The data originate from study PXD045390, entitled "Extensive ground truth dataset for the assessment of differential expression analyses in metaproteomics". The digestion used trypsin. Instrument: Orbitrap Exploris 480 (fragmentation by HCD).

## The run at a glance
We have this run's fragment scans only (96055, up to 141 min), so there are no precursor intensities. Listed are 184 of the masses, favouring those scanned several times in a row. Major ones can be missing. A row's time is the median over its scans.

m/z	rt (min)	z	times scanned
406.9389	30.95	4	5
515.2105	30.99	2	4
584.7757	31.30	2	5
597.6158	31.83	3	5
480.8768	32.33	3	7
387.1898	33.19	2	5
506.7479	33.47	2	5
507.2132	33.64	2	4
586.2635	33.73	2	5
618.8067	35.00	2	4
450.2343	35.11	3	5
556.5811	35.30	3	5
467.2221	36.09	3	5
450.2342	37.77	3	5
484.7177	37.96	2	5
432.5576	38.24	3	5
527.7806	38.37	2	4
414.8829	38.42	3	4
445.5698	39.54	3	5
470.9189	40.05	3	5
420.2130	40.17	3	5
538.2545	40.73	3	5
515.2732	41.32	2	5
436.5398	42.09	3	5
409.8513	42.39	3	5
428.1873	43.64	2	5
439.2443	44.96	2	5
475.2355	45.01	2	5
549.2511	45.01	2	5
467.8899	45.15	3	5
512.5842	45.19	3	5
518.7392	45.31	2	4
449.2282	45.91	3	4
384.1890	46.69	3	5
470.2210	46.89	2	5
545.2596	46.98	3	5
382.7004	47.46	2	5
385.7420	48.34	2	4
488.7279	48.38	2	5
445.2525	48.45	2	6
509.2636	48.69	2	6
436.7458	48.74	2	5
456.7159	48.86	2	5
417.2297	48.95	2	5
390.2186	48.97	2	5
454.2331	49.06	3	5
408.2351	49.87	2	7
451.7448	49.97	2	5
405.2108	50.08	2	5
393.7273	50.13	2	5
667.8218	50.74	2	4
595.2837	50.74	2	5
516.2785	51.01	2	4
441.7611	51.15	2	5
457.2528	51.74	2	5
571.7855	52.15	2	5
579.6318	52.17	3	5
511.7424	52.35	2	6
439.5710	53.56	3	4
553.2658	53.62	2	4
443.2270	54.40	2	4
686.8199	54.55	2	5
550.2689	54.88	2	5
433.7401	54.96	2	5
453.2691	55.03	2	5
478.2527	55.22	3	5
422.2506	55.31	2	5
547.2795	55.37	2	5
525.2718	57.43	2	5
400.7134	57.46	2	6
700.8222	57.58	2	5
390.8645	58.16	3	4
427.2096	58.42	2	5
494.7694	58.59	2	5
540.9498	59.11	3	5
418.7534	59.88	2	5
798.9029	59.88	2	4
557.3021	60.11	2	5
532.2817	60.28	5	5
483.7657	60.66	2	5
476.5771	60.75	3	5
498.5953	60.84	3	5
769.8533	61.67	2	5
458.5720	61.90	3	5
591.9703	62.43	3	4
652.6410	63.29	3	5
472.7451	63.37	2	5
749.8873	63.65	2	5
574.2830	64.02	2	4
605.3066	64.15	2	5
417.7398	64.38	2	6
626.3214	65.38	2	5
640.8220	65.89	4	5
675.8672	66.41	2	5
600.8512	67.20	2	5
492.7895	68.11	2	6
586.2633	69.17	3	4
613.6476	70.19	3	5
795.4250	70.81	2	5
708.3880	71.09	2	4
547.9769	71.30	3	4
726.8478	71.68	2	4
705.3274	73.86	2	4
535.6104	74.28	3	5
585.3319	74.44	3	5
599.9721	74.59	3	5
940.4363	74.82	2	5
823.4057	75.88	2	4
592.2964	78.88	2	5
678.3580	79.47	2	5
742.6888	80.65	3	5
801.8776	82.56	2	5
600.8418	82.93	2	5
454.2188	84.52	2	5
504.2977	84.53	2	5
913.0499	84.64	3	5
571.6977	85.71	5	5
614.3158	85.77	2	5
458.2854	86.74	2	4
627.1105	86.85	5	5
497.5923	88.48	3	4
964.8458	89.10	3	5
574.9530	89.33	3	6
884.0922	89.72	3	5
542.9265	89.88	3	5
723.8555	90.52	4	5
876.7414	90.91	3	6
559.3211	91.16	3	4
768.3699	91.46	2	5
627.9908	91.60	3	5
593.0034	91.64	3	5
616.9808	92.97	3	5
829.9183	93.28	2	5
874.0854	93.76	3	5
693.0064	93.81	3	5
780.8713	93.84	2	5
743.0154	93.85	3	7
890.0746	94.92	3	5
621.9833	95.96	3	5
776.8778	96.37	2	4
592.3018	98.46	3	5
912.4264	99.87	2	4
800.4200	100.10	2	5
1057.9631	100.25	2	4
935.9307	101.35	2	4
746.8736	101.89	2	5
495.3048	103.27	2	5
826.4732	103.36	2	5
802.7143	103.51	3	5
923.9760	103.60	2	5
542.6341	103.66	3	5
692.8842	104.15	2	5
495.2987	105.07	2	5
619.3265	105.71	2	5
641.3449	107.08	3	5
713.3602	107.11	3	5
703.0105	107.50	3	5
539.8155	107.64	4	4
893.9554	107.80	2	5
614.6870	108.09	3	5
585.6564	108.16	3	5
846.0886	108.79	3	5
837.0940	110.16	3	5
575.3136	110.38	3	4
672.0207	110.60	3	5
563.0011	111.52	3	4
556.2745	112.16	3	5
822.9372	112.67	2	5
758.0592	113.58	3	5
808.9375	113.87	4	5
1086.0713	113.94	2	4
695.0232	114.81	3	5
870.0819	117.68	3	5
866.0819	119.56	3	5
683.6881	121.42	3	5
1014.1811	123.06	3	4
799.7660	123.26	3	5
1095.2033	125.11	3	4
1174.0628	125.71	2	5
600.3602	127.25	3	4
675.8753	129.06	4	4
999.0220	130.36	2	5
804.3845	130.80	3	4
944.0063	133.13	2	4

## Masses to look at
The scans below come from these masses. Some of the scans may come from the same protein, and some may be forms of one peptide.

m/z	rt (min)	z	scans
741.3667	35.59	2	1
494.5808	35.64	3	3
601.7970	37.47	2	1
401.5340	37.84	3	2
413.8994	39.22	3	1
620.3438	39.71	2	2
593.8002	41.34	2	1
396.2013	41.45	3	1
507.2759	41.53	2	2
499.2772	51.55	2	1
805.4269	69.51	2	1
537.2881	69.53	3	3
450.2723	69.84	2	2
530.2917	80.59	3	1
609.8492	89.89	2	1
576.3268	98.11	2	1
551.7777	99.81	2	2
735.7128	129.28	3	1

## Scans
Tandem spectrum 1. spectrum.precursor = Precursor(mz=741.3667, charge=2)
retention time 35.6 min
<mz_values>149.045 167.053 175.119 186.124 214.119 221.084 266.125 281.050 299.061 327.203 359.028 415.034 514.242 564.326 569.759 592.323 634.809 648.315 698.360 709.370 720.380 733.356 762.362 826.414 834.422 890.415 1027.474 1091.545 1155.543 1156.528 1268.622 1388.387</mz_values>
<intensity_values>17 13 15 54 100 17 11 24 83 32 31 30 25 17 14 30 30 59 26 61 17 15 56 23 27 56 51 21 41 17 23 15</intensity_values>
Top candidate: NVIQHQNPAGM(+15.99)TR, near certain
Fragment annotation: [(175.12, "y1+"), (186.12, "a2+"), (214.12, "b2+"), (266.13, "internal QH"), (327.20, "b3+"), (514.24, "y9++"), (564.33, "a5+"), (569.76, "y10-NH3++"), (592.32, "b5+"), (634.81, "y11++"), (648.32, "y6+"), (698.36, "y7-CH4SO+"), (709.37, "parent-CH4SO++"), (720.38, "b6+"), (762.36, "y7+"), (826.41, "y8-CH4SO+"), (834.42, "b7+"), (890.42, "y8+"), (1027.47, "y9+"), (1155.54, "y10+"), (1268.62, "y11+")]

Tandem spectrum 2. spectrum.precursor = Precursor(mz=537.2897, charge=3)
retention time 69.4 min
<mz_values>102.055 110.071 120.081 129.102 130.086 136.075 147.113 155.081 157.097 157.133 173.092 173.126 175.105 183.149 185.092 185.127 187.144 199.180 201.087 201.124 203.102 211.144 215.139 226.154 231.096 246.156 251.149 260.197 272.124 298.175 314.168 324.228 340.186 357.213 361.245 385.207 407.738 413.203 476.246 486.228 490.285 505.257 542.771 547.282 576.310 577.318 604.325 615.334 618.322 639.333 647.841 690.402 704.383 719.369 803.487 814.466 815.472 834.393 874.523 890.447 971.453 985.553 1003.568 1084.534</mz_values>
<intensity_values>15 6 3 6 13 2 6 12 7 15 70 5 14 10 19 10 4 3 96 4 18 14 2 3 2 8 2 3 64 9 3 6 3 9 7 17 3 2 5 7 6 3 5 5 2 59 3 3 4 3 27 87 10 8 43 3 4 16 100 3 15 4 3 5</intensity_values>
Top candidate: TTLPLLHDTAATEAR, near certain
Fragment annotation: [(102.06, "imm. E"), (110.07, "imm. H"), (175.11, "a2+"), (185.09, "b2-H2O+"), (203.10, "b2+"), (246.16, "y2+"), (298.18, "b3-H2O+"), (476.25, "y4+"), (486.23, "y9++"), (542.77, "y10++"), (547.28, "y5+"), (618.32, "y6+"), (639.33, "y12-NH3++"), (647.84, "y12++"), (704.38, "y13++"), (719.37, "y7+"), (834.39, "y8+"), (971.45, "y9+"), (1084.53, "y10+")]
Probable second peptide in the scan: AEALISETLK, charge 2, m/z 537.81; its peaks: y1+ 147.11, b2+ 201.09, y2+ 260.20, b3+ 272.12, y3+ 361.25, b4+ 385.21, y4+ 490.29, y5+ 577.32, y6+ 690.40, y7+ 803.49, y8+ 874.52, y9+ 1003.57

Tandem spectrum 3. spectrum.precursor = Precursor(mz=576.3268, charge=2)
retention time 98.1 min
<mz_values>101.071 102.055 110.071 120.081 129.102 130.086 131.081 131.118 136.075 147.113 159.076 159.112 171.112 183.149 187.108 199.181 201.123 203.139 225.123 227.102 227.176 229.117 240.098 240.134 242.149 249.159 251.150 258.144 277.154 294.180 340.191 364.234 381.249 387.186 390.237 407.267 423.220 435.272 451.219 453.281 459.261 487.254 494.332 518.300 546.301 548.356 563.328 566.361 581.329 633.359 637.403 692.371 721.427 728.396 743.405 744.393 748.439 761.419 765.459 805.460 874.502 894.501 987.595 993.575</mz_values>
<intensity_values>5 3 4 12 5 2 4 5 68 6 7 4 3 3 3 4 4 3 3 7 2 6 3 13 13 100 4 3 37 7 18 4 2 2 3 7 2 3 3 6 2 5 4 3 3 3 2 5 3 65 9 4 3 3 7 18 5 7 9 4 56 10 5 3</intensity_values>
Top candidate: ASVEQALLHIA, very likely
Fragment annotation: [(101.07, "imm. Q"), (102.06, "imm. E"), (110.07, "imm. H"), (131.08, "a2+"), (159.08, "b2+"), (203.14, "y2+"), (240.13, "b3-H2O+"), (258.14, "b3+"), (387.19, "b4+"), (435.27, "y4-H2O+"), (453.28, "y4+"), (566.36, "y5+"), (637.40, "y6+"), (748.44, "y7-NH3+"), (765.46, "y7+"), (894.50, "y8+"), (993.58, "y9+")]
Probable second peptide in the scan: YILQPEIFK, charge 2, m/z 575.83; its peaks: y1+ 147.11, b2+ 277.15, y2+ 294.18, b3+ 390.24, y3+ 407.27, y5+ 633.36, b6+ 744.39, y6+ 761.42, y7+ 874.50

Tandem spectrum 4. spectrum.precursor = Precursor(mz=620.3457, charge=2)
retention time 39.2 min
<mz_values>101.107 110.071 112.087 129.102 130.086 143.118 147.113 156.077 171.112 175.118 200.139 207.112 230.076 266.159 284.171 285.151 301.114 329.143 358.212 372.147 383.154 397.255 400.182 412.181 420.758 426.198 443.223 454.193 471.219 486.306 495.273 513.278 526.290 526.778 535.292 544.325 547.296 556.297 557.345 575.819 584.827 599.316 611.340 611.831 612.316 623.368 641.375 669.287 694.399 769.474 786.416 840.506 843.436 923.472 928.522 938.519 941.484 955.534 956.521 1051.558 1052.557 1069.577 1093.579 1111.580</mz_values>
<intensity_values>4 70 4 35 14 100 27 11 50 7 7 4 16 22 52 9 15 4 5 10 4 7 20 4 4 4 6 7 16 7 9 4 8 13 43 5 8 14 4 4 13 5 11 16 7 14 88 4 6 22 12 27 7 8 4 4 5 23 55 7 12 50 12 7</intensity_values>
Top candidate: AVNDAKPFIHK, near certain
Fragment annotation: [(101.11, "imm. K"), (110.07, "imm. H"), (129.10, "y1-H2O+"), (130.09, "y1-NH3+"), (143.12, "a2+"), (147.11, "y1+"), (171.11, "b2+"), (200.14, "internal AK"), (230.08, "internal ND"), (266.16, "y2-H2O+"), (284.17, "y2+"), (301.11, "internal NDA"), (329.14, "internal VND"), (358.21, "internal PFI"), (383.15, "b4-NH3+"), (397.26, "y3+"), (400.18, "b4+"), (420.76, "y7++"), (443.22, "a5+"), (454.19, "b5-NH3+"), (471.22, "b5+"), (486.31, "internal KPFI"), (495.27, "internal PFIH"), (526.29, "y9-H2O++"), (526.78, "y9-NH3++"), (535.29, "y9++"), (544.33, "y4+"), (547.30, "b10++"), (575.82, "y10-H2O++"), (584.83, "y10++"), (599.32, "b6+"), (611.34, "parent-H2O++"), (611.83, "parent-NH3++"), (641.38, "y5+"), (769.47, "y6+"), (840.51, "y7+"), (843.44, "b8+"), (928.52, "a9+"), (955.53, "y8+"), (956.52, "b9+"), (1051.56, "y9-H2O+"), (1052.56, "y9-NH3+"), (1069.58, "y9+"), (1093.58, "b10+")]

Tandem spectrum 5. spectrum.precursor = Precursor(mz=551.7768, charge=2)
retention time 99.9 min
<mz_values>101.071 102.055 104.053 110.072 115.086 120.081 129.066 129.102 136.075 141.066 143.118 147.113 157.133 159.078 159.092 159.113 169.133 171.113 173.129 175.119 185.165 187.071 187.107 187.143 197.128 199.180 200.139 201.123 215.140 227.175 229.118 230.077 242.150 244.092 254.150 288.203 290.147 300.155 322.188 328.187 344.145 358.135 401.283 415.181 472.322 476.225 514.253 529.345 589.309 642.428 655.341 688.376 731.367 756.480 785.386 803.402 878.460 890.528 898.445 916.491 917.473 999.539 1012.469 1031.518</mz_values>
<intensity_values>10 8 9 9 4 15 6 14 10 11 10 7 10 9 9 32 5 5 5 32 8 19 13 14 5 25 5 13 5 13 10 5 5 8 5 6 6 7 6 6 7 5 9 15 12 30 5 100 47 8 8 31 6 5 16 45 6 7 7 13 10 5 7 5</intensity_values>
Top candidate: ADLDVLWDR, near certain
Fragment annotation: [(159.08, "a2+"), (159.09, "imm. W"), (175.12, "y1+"), (187.07, "b2+"), (290.15, "y2+"), (300.16, "b3+"), (328.19, "internal LDV"), (344.15, "internal DLD"), (415.18, "b4+"), (476.23, "y3+"), (514.25, "b5+"), (589.31, "y4+"), (688.38, "y5+"), (785.39, "y6-H2O+"), (803.40, "y6+"), (916.49, "y7+"), (1031.52, "y8+")]
Probable second peptide in the scan: LLDQGQAGDNIGALIR, charge 3, m/z 551.97; its peaks: b2+ 227.18, y2+ 288.20, y4+ 472.32, y5+ 529.35, y6+ 642.43, b6+ 655.34, b10+ 1012.47

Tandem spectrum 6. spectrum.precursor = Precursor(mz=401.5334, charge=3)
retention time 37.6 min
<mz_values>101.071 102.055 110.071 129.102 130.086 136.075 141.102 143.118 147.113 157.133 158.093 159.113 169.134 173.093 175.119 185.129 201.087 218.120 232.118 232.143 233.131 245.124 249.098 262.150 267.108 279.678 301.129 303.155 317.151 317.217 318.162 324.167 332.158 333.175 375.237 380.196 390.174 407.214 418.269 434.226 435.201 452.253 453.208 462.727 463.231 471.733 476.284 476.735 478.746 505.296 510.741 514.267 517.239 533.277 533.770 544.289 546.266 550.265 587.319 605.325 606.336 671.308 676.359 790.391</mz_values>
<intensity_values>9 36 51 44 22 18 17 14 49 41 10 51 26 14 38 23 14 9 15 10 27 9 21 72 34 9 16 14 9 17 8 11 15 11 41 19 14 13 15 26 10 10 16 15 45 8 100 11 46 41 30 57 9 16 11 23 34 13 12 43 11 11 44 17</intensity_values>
Top candidate: M(+15.99)IEHAETLSR, near certain
Fragment annotation: [(102.06, "imm. E"), (110.07, "imm. H"), (158.09, "y1-NH3+"), (175.12, "y1+"), (233.13, "a2+"), (245.12, "y2-NH3+"), (262.15, "y2+"), (375.24, "y3+"), (380.20, "internal IEH"), (390.17, "b3+"), (407.21, "y7++"), (462.73, "y8-H2O++"), (463.23, "b4-CH4SO+"), (471.73, "y8++"), (476.28, "y4+"), (587.32, "y5-H2O+"), (605.33, "y5+"), (676.36, "y6+")]
Probable second peptide in the scan: SVHEPM(+15.99)STGLK, charge 3, m/z 401.20; its peaks: y1+ 147.11, y3+ 317.22, b3+ 324.17, y4+ 418.27, b4+ 453.21, y5+ 505.30, b5+ 550.27

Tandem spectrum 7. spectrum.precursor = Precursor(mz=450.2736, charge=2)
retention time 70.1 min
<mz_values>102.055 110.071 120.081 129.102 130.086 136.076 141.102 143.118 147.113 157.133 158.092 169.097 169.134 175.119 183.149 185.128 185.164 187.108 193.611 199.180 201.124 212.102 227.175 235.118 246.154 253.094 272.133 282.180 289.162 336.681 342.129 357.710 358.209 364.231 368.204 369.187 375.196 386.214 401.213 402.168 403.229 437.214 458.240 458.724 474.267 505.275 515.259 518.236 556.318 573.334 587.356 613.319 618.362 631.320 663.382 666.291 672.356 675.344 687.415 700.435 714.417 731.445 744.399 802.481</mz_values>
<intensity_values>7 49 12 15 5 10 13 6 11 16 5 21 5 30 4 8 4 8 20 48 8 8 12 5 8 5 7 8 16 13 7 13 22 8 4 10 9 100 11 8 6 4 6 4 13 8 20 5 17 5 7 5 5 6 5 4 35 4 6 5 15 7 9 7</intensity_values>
Top candidate: PAIIFPNK, near certain
Fragment annotation: [(120.08, "imm. F"), (129.10, "y1-H2O+"), (130.09, "y1-NH3+"), (141.10, "a2+"), (147.11, "y1+"), (169.10, "b2+"), (282.18, "b3+"), (357.71, "y6-NH3++"), (358.21, "y3+"), (505.28, "y4+"), (618.36, "y5+"), (714.42, "y6-NH3+"), (731.45, "y6+"), (802.48, "y7+")]

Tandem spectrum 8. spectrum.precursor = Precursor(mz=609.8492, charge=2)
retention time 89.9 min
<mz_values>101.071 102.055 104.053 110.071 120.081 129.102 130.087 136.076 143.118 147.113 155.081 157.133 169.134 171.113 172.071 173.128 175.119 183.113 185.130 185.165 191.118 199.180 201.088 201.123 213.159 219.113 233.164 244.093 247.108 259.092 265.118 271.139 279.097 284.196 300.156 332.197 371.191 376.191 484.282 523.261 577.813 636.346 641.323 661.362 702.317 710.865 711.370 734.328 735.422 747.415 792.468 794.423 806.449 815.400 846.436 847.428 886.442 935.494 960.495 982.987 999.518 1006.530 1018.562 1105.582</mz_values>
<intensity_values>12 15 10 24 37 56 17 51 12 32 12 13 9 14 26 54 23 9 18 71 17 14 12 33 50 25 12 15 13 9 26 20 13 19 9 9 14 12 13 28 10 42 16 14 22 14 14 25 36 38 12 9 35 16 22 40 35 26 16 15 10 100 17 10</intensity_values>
Top candidate: IVAEAVIFGSGR, near certain
Fragment annotation: [(102.06, "imm. E"), (120.08, "imm. F"), (175.12, "y1+"), (185.17, "a2+"), (213.16, "b2+"), (284.20, "b3+"), (300.16, "internal VAE"), (371.19, "internal VAEA"), (376.19, "y4+"), (523.26, "y5+"), (636.35, "y6+"), (806.45, "y8+"), (935.49, "y9+"), (1006.53, "y10+")]

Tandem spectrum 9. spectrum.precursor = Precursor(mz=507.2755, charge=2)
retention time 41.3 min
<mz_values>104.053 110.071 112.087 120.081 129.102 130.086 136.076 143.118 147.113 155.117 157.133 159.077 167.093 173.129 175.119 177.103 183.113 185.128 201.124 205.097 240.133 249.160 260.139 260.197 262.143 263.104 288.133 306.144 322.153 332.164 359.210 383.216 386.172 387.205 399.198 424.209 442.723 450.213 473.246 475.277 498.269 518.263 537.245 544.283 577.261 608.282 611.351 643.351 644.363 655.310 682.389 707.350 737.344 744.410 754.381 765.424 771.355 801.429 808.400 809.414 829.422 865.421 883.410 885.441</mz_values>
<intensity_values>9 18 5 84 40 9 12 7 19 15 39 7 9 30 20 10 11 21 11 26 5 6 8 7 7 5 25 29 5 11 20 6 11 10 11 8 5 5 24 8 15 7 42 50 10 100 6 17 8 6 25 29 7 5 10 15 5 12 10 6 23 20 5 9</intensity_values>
Top candidate: ALM(+15.99)AIVHDK, near certain
Fragment annotation: [(104.05, "imm. M"), (110.07, "imm. H"), (129.10, "y1-H2O+"), (130.09, "y1-NH3+"), (147.11, "y1+"), (157.13, "a2+"), (185.13, "b2+"), (332.16, "b3+"), (399.20, "y3+"), (475.28, "parent-CH4SO++"), (498.27, "y4+"), (611.35, "y5+"), (682.39, "y6+"), (765.42, "y7-CH4SO+"), (829.42, "y7+")]
Probable second peptide in the scan: FGTVASQM(+15.99)R, charge 2, m/z 506.75; its peaks: y1+ 175.12, b2+ 205.10, b3+ 306.14, y2+ 322.15, y3+ 450.21, y4+ 537.25, y5+ 608.28, y6+ 707.35, y7+ 808.40, y8+ 865.42

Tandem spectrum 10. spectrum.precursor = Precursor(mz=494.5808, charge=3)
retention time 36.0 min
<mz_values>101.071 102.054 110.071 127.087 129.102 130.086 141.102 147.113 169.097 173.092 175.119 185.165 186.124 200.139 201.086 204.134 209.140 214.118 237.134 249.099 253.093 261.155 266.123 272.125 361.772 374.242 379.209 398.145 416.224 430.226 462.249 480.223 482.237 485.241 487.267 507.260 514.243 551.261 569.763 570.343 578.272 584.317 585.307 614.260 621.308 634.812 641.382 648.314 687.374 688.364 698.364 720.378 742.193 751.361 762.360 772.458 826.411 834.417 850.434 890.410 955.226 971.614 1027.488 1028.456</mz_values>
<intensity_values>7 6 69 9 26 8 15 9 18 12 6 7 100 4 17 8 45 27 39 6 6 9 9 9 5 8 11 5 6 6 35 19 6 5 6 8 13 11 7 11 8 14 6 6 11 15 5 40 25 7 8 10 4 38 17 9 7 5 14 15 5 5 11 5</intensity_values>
The same neutral mass as scan 1, at another charge and at about the same time. The peaks in common include that scan's b7+, y1+, y6+, y7+, y8+, y9+, y9++ and y11++.
Top candidate: NVIQHQNPAGM(+15.99)TR, near certain
Fragment annotation: [(101.07, "imm. Q"), (110.07, "imm. H"), (141.10, "internal PA-CO"), (169.10, "internal PA"), (175.12, "y1+"), (186.12, "a2+"), (214.12, "b2+"), (266.12, "internal QH"), (379.21, "internal IQH"), (416.22, "y4-CH4SO+"), (480.22, "y4+"), (514.24, "y9++"), (551.26, "y5+"), (569.76, "y10-NH3++"), (578.27, "y10++"), (584.32, "y6-CH4SO+"), (634.81, "y11++"), (648.31, "y6+"), (720.38, "b6+"), (762.36, "y7+"), (826.41, "y8-CH4SO+"), (834.42, "b7+"), (890.41, "y8+"), (1027.49, "y9+")]
Probable second peptide in the scan: HVTM(+15.99)ELGGK, charge 2, m/z 494.25; its peaks: y1+ 147.11, y2+ 204.13, b2+ 237.13, y3+ 261.16, y4+ 374.24, b5+ 614.26, y7+ 751.36, y8+ 850.43

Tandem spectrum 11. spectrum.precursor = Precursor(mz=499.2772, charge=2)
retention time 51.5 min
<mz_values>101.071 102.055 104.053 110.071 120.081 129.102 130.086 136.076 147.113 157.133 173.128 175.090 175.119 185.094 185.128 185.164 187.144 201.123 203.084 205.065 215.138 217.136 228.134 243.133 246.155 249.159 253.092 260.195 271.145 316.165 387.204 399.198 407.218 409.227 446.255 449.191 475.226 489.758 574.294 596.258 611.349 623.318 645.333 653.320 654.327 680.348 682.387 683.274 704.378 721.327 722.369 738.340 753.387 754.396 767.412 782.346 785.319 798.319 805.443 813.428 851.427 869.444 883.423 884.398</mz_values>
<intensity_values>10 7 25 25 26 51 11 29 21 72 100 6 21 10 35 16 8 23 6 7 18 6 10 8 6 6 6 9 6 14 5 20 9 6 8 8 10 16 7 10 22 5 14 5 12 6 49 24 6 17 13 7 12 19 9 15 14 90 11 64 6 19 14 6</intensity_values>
Against scan 9, this peptide measures about 16.00 Da lighter. Recurring here: that scan's b2+, y1+, y3+, y5+ and y6+. Shifted by that mass: that scan's b3+ to 316.17, y7+ to 813.43.
Top candidate: ALMAIVHDK, near certain
Fragment annotation: [(104.05, "imm. M"), (110.07, "imm. H"), (129.10, "y1-H2O+"), (130.09, "y1-NH3+"), (147.11, "y1+"), (157.13, "a2+"), (185.13, "b2+"), (316.17, "b3+"), (387.20, "b4+"), (399.20, "y3+"), (407.22, "y7++"), (611.35, "y5+"), (682.39, "y6+"), (813.43, "y7+")]

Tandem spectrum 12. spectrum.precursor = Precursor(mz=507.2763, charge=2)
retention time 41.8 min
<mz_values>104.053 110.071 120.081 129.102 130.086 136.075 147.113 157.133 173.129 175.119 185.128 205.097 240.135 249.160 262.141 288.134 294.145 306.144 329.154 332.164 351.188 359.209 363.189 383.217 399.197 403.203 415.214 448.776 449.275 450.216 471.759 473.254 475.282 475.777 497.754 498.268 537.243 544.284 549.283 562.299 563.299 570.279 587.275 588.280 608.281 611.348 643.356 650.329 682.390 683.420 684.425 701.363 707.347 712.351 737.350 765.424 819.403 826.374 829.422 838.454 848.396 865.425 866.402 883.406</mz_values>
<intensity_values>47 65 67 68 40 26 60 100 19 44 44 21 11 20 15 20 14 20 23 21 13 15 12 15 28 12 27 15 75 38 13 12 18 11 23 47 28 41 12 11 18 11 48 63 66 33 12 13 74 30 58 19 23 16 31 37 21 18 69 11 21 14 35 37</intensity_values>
Same precursor as scan 9. The peaks in common include that scan's b2+, b3+, y1+, y3+, y4+, y5+, y6+ and y7+.
Top candidate: ALM(+15.99)AIVHDK, near certain
Fragment annotation: [(104.05, "imm. M"), (110.07, "imm. H"), (129.10, "y1-H2O+"), (130.09, "y1-NH3+"), (147.11, "y1+"), (157.13, "a2+"), (185.13, "b2+"), (262.14, "y2+"), (332.16, "b3+"), (383.22, "y7-CH4SO++"), (399.20, "y3+"), (403.20, "b4+"), (415.21, "y7++"), (471.76, "y8++"), (498.27, "y4+"), (611.35, "y5+"), (682.39, "y6+"), (765.42, "y7-CH4SO+"), (829.42, "y7+")]
Probable second peptide in the scan: FGTVASQM(+15.99)R, charge 2, m/z 506.75; its peaks: y1+ 175.12, b2+ 205.10, b3+ 306.14, y4+ 537.24, y5+ 608.28, y6+ 707.35

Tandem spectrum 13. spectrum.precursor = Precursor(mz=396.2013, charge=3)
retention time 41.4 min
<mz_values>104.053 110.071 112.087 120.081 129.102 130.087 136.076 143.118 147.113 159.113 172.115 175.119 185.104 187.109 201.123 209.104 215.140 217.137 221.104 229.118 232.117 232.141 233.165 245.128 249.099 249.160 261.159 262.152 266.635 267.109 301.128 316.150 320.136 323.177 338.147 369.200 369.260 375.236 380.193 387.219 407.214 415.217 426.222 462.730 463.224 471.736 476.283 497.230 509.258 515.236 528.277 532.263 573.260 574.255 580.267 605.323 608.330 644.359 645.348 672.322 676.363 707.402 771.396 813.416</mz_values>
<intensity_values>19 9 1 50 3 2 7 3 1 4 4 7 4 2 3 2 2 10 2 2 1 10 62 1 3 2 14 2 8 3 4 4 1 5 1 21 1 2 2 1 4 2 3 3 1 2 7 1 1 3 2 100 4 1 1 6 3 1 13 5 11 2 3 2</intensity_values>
Compared with scan 6, this peptide measures about 16.00 Da lighter. Shared peaks include scan 6's y1+, y2+, y3+, y4+, y5+, y6+, y7++ and y8++.
Top candidate: MIEHAETLSR, near certain
Fragment annotation: [(104.05, "imm. M"), (110.07, "imm. H"), (112.09, "imm. R-NH3"), (175.12, "y1+"), (217.14, "a2+"), (245.13, "b2+"), (262.15, "y2+"), (375.24, "y3+"), (407.21, "y7++"), (462.73, "y8-H2O++"), (463.22, "b8++"), (471.74, "y8++"), (476.28, "y4+"), (528.28, "y9++"), (605.32, "y5+"), (676.36, "y6+"), (813.42, "y7+")]
Probable second peptide in the scan: VSDIVVM(+15.99)GHGR, charge 3, m/z 395.87; its peaks: b2+ 187.11, y2+ 232.14, y3+ 369.20, b4+ 415.22, y4+ 426.22, y5+ 573.26, y6+ 672.32, y7+ 771.40

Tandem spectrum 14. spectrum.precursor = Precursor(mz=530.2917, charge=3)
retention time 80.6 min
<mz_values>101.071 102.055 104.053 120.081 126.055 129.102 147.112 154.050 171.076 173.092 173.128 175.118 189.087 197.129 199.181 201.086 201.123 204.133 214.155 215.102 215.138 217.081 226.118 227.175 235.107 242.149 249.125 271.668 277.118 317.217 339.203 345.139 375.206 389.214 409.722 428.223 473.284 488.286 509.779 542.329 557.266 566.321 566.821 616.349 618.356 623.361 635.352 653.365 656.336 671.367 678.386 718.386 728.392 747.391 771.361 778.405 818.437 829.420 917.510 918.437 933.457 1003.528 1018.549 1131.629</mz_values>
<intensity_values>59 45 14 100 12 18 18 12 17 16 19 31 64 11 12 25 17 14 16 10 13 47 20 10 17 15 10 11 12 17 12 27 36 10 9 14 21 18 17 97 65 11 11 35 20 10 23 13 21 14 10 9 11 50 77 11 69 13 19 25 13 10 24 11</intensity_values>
Top candidate: SEQLLTVAESLKDR, near certain
Fragment annotation: [(101.07, "imm. Q"), (102.06, "imm. E"), (175.12, "y1+"), (189.09, "a2+"), (217.08, "b2+"), (345.14, "b3+"), (409.72, "y7++"), (509.78, "y9++"), (566.32, "y10++"), (566.82, "y10++ isotope"), (618.36, "y5+"), (747.39, "y6+"), (818.44, "y7+"), (917.51, "y8+"), (1018.55, "y9+"), (1131.63, "y10+")]
Probable second peptide in the scan: DRGVEVDFEPQLGK, charge 3, m/z 530.27; its peaks: y1+ 147.11, y2+ 204.13, y3+ 317.22, b4+ 428.22, y5+ 542.33, b5+ 557.27, b6+ 656.34, y6+ 671.37, b7+ 771.36

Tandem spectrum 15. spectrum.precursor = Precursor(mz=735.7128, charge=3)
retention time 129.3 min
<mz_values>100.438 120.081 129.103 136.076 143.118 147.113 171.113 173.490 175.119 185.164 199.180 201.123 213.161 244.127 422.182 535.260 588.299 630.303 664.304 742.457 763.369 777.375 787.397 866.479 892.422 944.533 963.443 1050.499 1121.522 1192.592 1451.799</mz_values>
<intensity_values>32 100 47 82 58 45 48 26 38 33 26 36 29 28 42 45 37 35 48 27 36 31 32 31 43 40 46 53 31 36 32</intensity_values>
Top candidate: AATLVSAATNLAASAEVELSC(+57.02)R, very likely
Fragment annotation: [(175.12, "y1+"), (244.13, "b3+"), (422.18, "y3+"), (535.26, "y4+"), (664.30, "y5+"), (763.37, "y6+"), (787.40, "y15-H2O++"), (892.42, "y7+"), (963.44, "y8+"), (1050.50, "y9+"), (1121.52, "y10+")]

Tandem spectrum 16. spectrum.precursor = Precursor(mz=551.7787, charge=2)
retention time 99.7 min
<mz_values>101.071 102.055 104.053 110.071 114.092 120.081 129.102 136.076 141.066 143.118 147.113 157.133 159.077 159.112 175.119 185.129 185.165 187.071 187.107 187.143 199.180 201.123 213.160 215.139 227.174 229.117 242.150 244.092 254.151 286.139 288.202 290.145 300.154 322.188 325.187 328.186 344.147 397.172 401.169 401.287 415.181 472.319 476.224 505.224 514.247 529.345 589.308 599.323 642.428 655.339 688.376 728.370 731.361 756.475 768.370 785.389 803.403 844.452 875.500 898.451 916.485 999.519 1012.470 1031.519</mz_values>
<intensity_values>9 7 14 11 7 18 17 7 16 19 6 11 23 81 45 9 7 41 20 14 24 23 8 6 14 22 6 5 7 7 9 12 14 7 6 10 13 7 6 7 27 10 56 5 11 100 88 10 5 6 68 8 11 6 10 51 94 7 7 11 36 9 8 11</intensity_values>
The same precursor as scan 5 and at about the same time. Recurring here: that scan's y1+, y2+, y3+, y4+, y5+, y6+, y7+ and y8+.
Top candidate: ADLDVLWDR, near certain
Fragment annotation: [(159.08, "a2+"), (175.12, "y1+"), (185.17, "internal VL-CO"), (187.07, "b2+"), (201.12, "internal DL-CO"), (213.16, "internal VL"), (229.12, "internal DL"), (290.15, "y2+"), (300.15, "b3+"), (328.19, "internal LDV"), (344.15, "internal DLD"), (397.17, "b4-H2O+"), (415.18, "b4+"), (476.22, "y3+"), (514.25, "b5+"), (589.31, "y4+"), (688.38, "y5+"), (785.39, "y6-H2O+"), (803.40, "y6+"), (916.49, "y7+"), (1031.52, "y8+")]
Probable second peptide in the scan: LLDQGQAGDNIGALIR, charge 3, m/z 551.97; its peaks: b2+ 227.17, y2+ 288.20, y3+ 401.29, y5+ 529.35, y6+ 642.43, b6+ 655.34, y7+ 756.48, b10+ 1012.47

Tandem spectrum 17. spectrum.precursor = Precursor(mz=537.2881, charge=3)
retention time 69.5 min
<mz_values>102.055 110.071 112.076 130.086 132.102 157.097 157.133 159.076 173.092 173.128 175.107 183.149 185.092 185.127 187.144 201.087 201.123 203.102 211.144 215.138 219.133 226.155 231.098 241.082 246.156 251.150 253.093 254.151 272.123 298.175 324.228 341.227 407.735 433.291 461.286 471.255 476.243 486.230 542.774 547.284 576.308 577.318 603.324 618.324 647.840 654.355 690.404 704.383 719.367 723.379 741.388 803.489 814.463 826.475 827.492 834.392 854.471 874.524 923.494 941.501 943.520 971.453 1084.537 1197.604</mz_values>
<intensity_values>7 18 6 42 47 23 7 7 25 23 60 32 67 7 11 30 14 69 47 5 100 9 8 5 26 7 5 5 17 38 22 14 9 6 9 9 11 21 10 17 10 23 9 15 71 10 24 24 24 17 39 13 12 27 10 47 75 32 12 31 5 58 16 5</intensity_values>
The same precursor as scan 2 and at about the same time. Shared peaks include scan 2's y7+, y8+, y9+, y9++, y10+, y10++, y12++ and y13++.
Top candidate: TTLPLLHDTAATEAR, near certain
Fragment annotation: [(102.06, "imm. E"), (110.07, "imm. H"), (175.11, "a2+"), (185.09, "b2-H2O+"), (203.10, "b2+"), (246.16, "y2+"), (298.18, "b3-H2O+"), (324.23, "internal LPL"), (461.29, "internal PLLH"), (476.24, "y4+"), (486.23, "y9++"), (542.77, "y10++"), (547.28, "y5+"), (618.32, "y6+"), (647.84, "y12++"), (704.38, "y13++"), (719.37, "y7+"), (834.39, "y8+"), (971.45, "y9+"), (1084.54, "y10+")]
Probable second peptide in the scan: AIRPSESLSI, charge 2, m/z 536.80; its peaks: y1+ 132.10, b2+ 185.13, y2+ 219.13, b3+ 341.23, b6+ 654.36, b7+ 741.39, b8+ 854.47, b9+ 941.50

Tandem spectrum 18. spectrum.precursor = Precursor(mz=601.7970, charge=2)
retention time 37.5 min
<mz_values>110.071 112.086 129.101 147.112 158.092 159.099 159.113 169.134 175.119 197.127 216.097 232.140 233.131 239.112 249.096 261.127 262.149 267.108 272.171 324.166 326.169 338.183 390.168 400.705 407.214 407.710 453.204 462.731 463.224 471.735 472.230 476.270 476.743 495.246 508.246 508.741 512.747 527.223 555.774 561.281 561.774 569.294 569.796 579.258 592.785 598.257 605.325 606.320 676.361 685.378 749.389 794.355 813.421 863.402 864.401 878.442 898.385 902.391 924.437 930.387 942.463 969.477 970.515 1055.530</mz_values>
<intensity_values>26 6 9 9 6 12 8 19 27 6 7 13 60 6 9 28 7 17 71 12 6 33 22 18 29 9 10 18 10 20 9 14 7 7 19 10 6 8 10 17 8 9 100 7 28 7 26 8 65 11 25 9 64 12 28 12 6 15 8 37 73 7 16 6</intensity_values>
The same neutral mass as scan 6, in a different charge state and at about the same time. Recurring here: that scan's b3+, y1+, y2+, y5+, y6+, y7++ and y8++.
Top candidate: M(+15.99)IEHAETLSR, near certain
Fragment annotation: [(110.07, "imm. H"), (112.09, "imm. R-NH3"), (158.09, "y1-NH3+"), (175.12, "y1+"), (197.13, "b2-CH4SO+"), (233.13, "a2+"), (239.11, "internal EH-CO"), (249.10, "internal EH-H2O"), (261.13, "b2+"), (262.15, "y2+"), (267.11, "internal EH"), (326.17, "b3-CH4SO+"), (390.17, "b3+"), (407.21, "y7++"), (462.73, "y8-H2O++"), (463.22, "y8-NH3++"), (471.74, "y8++"), (527.22, "b4+"), (569.80, "parent-CH4SO++"), (592.79, "parent-H2O++"), (605.33, "y5+"), (676.36, "y6+"), (813.42, "y7+"), (942.46, "y8+")]

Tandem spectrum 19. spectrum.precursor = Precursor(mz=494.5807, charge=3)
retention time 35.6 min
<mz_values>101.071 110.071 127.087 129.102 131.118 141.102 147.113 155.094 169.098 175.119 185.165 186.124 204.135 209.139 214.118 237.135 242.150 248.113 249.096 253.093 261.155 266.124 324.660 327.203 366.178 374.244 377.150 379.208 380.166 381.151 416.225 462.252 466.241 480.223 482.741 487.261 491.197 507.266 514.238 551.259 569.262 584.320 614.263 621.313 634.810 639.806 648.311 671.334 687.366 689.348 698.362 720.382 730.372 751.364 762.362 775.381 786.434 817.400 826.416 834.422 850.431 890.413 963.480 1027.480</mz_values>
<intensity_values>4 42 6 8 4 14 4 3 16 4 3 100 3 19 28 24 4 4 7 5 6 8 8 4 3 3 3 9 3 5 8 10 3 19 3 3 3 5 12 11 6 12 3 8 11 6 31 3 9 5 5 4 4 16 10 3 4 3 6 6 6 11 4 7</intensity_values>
Same precursor as scan 10 and at about the same time. The peaks in common include scan 10's y4+, y5+, y6+, y7+, y8+, y9+, y9++ and y11++.
Top candidate: NVIQHQNPAGM(+15.99)TR, near certain
Fragment annotation: [(101.07, "imm. Q"), (110.07, "imm. H"), (141.10, "internal PA-CO"), (169.10, "internal PA"), (175.12, "y1+"), (186.12, "a2+"), (214.12, "b2+"), (242.15, "internal IQ"), (266.12, "internal QH"), (324.66, "y6++"), (327.20, "b3+"), (377.15, "internal AGM(+15.99)T"), (379.21, "internal IQH"), (380.17, "internal HQN"), (416.23, "y4-CH4SO+"), (466.24, "b8++"), (480.22, "y4+"), (487.26, "y5-CH4SO+"), (507.27, "internal IQHQ"), (514.24, "y9++"), (551.26, "y5+"), (569.26, "y10-H2O++"), (634.81, "y11++"), (648.31, "y6+"), (698.36, "y7-CH4SO+"), (720.38, "b6+"), (762.36, "y7+"), (817.40, "b7-NH3+"), (826.42, "y8-CH4SO+"), (834.42, "b7+"), (890.41, "y8+"), (963.48, "y9-CH4SO+"), (1027.48, "y9+")]
Probable second peptide in the scan: HVTM(+15.99)ELGGK, charge 2, m/z 494.25; its peaks: y1+ 147.11, y2+ 204.14, b2+ 237.14, y3+ 261.16, b5+ 614.26, y7+ 751.36, y8+ 850.43

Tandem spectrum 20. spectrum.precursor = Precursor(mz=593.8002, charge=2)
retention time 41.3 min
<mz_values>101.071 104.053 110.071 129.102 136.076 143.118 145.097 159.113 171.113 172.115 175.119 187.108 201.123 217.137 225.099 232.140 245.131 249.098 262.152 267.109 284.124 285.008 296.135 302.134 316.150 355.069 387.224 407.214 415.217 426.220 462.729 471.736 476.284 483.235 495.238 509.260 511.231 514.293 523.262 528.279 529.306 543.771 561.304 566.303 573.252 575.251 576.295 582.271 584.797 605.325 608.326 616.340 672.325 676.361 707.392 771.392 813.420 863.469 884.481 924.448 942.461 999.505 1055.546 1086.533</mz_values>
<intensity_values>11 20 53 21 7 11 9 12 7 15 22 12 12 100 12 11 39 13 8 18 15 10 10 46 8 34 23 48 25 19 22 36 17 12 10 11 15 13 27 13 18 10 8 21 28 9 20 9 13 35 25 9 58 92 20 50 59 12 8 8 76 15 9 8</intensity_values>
Same neutral mass as scan 13, in a different charge state and at about the same time. Recurring here: that scan's y2+, y4+, y5+, y6+, y7+, y7++, y8++ and y9++.
Top candidate: MIEHAETLSR, near certain
Fragment annotation: [(104.05, "imm. M"), (110.07, "imm. H"), (175.12, "y1+"), (201.12, "internal LS"), (217.14, "a2+"), (245.13, "b2+"), (249.10, "internal EH-H2O"), (262.15, "y2+"), (267.11, "internal EH"), (407.21, "y7++"), (462.73, "y8-H2O++"), (471.74, "y8++"), (476.28, "y4+"), (483.24, "a4+"), (511.23, "b4+"), (528.28, "y9++"), (582.27, "b5+"), (584.80, "parent-H2O++"), (605.33, "y5+"), (676.36, "y6+"), (813.42, "y7+"), (924.45, "y8-H2O+"), (942.46, "y8+"), (1055.55, "y9+")]
Probable second peptide in the scan: VSDIVVM(+15.99)GHGR, charge 2, m/z 593.31; its peaks: b2+ 187.11, y2+ 232.14, b3+ 302.13, b4+ 415.22, y4+ 426.22, y5+ 573.25, y6+ 672.33, y7+ 771.39, y8+ 884.48, y9+ 999.51, y10+ 1086.53

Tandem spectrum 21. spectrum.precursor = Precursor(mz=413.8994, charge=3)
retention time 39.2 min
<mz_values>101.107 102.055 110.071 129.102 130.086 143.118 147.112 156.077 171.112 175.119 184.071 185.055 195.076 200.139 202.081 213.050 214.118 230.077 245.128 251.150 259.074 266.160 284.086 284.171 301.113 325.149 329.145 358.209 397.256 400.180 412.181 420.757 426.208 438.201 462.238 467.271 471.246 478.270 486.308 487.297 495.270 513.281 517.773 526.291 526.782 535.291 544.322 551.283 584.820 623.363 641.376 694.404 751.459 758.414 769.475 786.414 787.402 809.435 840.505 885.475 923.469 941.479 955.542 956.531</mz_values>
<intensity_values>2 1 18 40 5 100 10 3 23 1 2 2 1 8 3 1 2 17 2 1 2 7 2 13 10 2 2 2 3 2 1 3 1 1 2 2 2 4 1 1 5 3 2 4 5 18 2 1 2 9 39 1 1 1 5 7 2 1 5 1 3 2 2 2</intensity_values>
Same neutral mass as scan 4, at another charge and at about the same time. Recurring here: scan 4's y4+, y5+, y6+, y7+, y7++, y8+, y9++ and y10++.
Top candidate: AVNDAKPFIHK, near certain
Fragment annotation: [(101.11, "imm. K"), (110.07, "imm. H"), (129.10, "y1-H2O+"), (130.09, "y1-NH3+"), (143.12, "a2+"), (147.11, "y1+"), (171.11, "b2+"), (200.14, "internal AK"), (202.08, "internal ND-CO"), (214.12, "internal VN"), (230.08, "internal ND"), (245.13, "internal PF"), (251.15, "internal IH"), (266.16, "y2-H2O+"), (284.17, "y2+"), (301.11, "internal NDA"), (329.15, "internal VND"), (358.21, "internal PFI"), (397.26, "y3+"), (400.18, "b4+"), (420.76, "y7++"), (478.27, "y8++"), (486.31, "internal KPFI"), (495.27, "internal PFIH"), (526.29, "y9-H2O++"), (526.78, "y9-NH3++"), (535.29, "y9++"), (544.32, "y4+"), (584.82, "y10++"), (641.38, "y5+"), (769.48, "y6+"), (840.51, "y7+"), (955.54, "y8+")]

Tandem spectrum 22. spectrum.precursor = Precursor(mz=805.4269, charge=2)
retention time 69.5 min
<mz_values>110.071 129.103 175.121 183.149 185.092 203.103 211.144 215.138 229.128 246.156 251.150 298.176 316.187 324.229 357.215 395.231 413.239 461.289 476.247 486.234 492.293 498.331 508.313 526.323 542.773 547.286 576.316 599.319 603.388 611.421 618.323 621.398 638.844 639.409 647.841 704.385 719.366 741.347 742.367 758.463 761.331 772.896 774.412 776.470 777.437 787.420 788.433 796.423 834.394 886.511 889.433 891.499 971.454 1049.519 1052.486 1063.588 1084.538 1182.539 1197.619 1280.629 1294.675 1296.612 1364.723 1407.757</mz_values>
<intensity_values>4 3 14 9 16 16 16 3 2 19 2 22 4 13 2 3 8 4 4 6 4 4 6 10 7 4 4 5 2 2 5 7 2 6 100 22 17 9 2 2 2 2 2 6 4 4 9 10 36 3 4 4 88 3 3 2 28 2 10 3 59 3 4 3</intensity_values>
Same neutral mass as scan 17, in a different charge state and at about the same time. Recurring here: scan 17's y7+, y8+, y9+, y9++, y10+, y10++, y12++ and y13++.
Top candidate: TTLPLLHDTAATEAR, near certain
Fragment annotation: [(110.07, "imm. H"), (175.12, "y1+"), (183.15, "internal LP-CO"), (185.09, "b2-H2O+"), (203.10, "b2+"), (211.14, "internal LP"), (215.14, "internal TL"), (229.13, "y2-NH3+"), (246.16, "y2+"), (251.15, "internal LH"), (298.18, "b3-H2O+"), (316.19, "b3+"), (324.23, "internal LPL"), (395.23, "b4-H2O+"), (413.24, "b4+"), (461.29, "internal PLLH"), (476.25, "y4+"), (486.23, "y9++"), (498.33, "a5+"), (508.31, "b5-H2O+"), (526.32, "b5+"), (542.77, "y10++"), (547.29, "y5+"), (576.32, "internal PLLHD"), (599.32, "y11++"), (618.32, "y6+"), (621.40, "b6-H2O+"), (638.84, "y12-H2O++"), (639.41, "b6+"), (647.84, "y12++"), (704.39, "y13++"), (719.37, "y7+"), (758.46, "b7-H2O+"), (776.47, "b7+"), (796.42, "parent-H2O++"), (834.39, "y8+"), (891.50, "b8+"), (971.45, "y9+"), (1063.59, "b10+"), (1084.54, "y10+"), (1197.62, "y11+"), (1294.68, "y12+"), (1364.72, "b13+"), (1407.76, "y13+")]

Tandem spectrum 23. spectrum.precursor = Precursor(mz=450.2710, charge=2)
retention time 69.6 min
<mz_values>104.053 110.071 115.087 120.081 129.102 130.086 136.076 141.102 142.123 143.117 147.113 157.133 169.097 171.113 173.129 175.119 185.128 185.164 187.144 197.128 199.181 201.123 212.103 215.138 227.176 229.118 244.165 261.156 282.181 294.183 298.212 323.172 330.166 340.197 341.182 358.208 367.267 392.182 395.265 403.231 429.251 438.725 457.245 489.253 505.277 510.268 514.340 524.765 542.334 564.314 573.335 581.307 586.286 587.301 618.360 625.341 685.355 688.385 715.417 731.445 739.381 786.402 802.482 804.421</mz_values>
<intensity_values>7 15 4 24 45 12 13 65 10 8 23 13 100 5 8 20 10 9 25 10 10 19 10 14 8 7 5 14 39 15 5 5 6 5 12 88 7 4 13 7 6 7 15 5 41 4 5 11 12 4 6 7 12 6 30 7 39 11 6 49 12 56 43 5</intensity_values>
The same precursor as scan 7 and at about the same time. The peaks in common include that scan's b2+, b3+, y1+, y3+, y4+, y5+, y6+ and y7+.
Top candidate: PAIIFPNK, near certain
Fragment annotation: [(120.08, "imm. F"), (129.10, "y1-H2O+"), (130.09, "y1-NH3+"), (141.10, "a2+"), (147.11, "y1+"), (157.13, "internal AI-CO"), (169.10, "b2+"), (185.13, "internal AI"), (199.18, "internal II-CO"), (212.10, "internal PN"), (227.18, "internal II"), (261.16, "y2+"), (282.18, "b3+"), (298.21, "internal AII"), (340.20, "y3-H2O+"), (341.18, "y3-NH3+"), (358.21, "y3+"), (395.27, "b4+"), (505.28, "y4+"), (514.34, "a5+"), (542.33, "b5+"), (618.36, "y5+"), (731.45, "y6+"), (802.48, "y7+")]

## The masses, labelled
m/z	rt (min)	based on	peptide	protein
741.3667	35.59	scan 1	NVIQHQNPAGM(+15.99)TR	Aldolase (Q1MLL3)
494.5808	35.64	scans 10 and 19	NVIQHQNPAGM(+15.99)TR	Aldolase (Q1MLL3)
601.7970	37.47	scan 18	M(+15.99)IEHAETLSR	UspA domain-containing protein (Q1MH06)
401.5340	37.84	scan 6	M(+15.99)IEHAETLSR	UspA domain-containing protein (Q1MH06)
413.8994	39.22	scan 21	AVNDAKPFIHK	UspA domain-containing protein (Q1MH06)
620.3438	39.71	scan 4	AVNDAKPFIHK	UspA domain-containing protein (Q1MH06)
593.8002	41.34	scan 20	MIEHAETLSR	UspA domain-containing protein (Q1MH06)
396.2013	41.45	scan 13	MIEHAETLSR	UspA domain-containing protein (Q1MH06)
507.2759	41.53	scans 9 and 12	ALM(+15.99)AIVHDK	Aldolase (Q1MLL3)
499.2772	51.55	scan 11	ALMAIVHDK	Aldolase (Q1MLL3)
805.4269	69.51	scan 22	TTLPLLHDTAATEAR	UspA domain-containing protein (Q1MH06)
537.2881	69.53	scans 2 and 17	TTLPLLHDTAATEAR	UspA domain-containing protein (Q1MH06)
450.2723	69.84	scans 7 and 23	PAIIFPNK	UspA domain-containing protein (Q1MH06)
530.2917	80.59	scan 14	SEQLLTVAESLKDR	aroK
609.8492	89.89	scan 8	IVAEAVIFGSGR	UspA domain-containing protein (Q1MH06)
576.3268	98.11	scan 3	ASVEQALLHIA	Aldolase (Q1MLL3)
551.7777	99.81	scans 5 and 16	ADLDVLWDR	aroK
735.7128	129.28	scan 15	AATLVSAATNLAASAEVELSC(+57.02)R	UspA domain-containing protein (Q1MH06)

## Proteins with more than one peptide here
- Scans 1, 3, 9, 10, 11, 12 and 19: 3 peptides of Aldolase (RL0646, Q1MLL3, Rhizobium johnstonii). These scans cover residues 242-274 of its 274 residues.
- Scans 2, 4, 6, 7, 8, 13, 15, 17, 18, 20, 21, 22 and 23: 6 peptides of UspA domain-containing protein (RL2269, Q1MH06, Rhizobium johnstonii). These scans cover residues 79-88, 91-112, 116-130, 148-167 and 189-199 of its 295 residues.
- Scans 5, 14 and 16: 2 peptides of Shikimate kinase (aroK, A0A154ILP1, Rhizobium leguminosarum). These scans cover residues 2-15 and 123-131 of its 196 residues.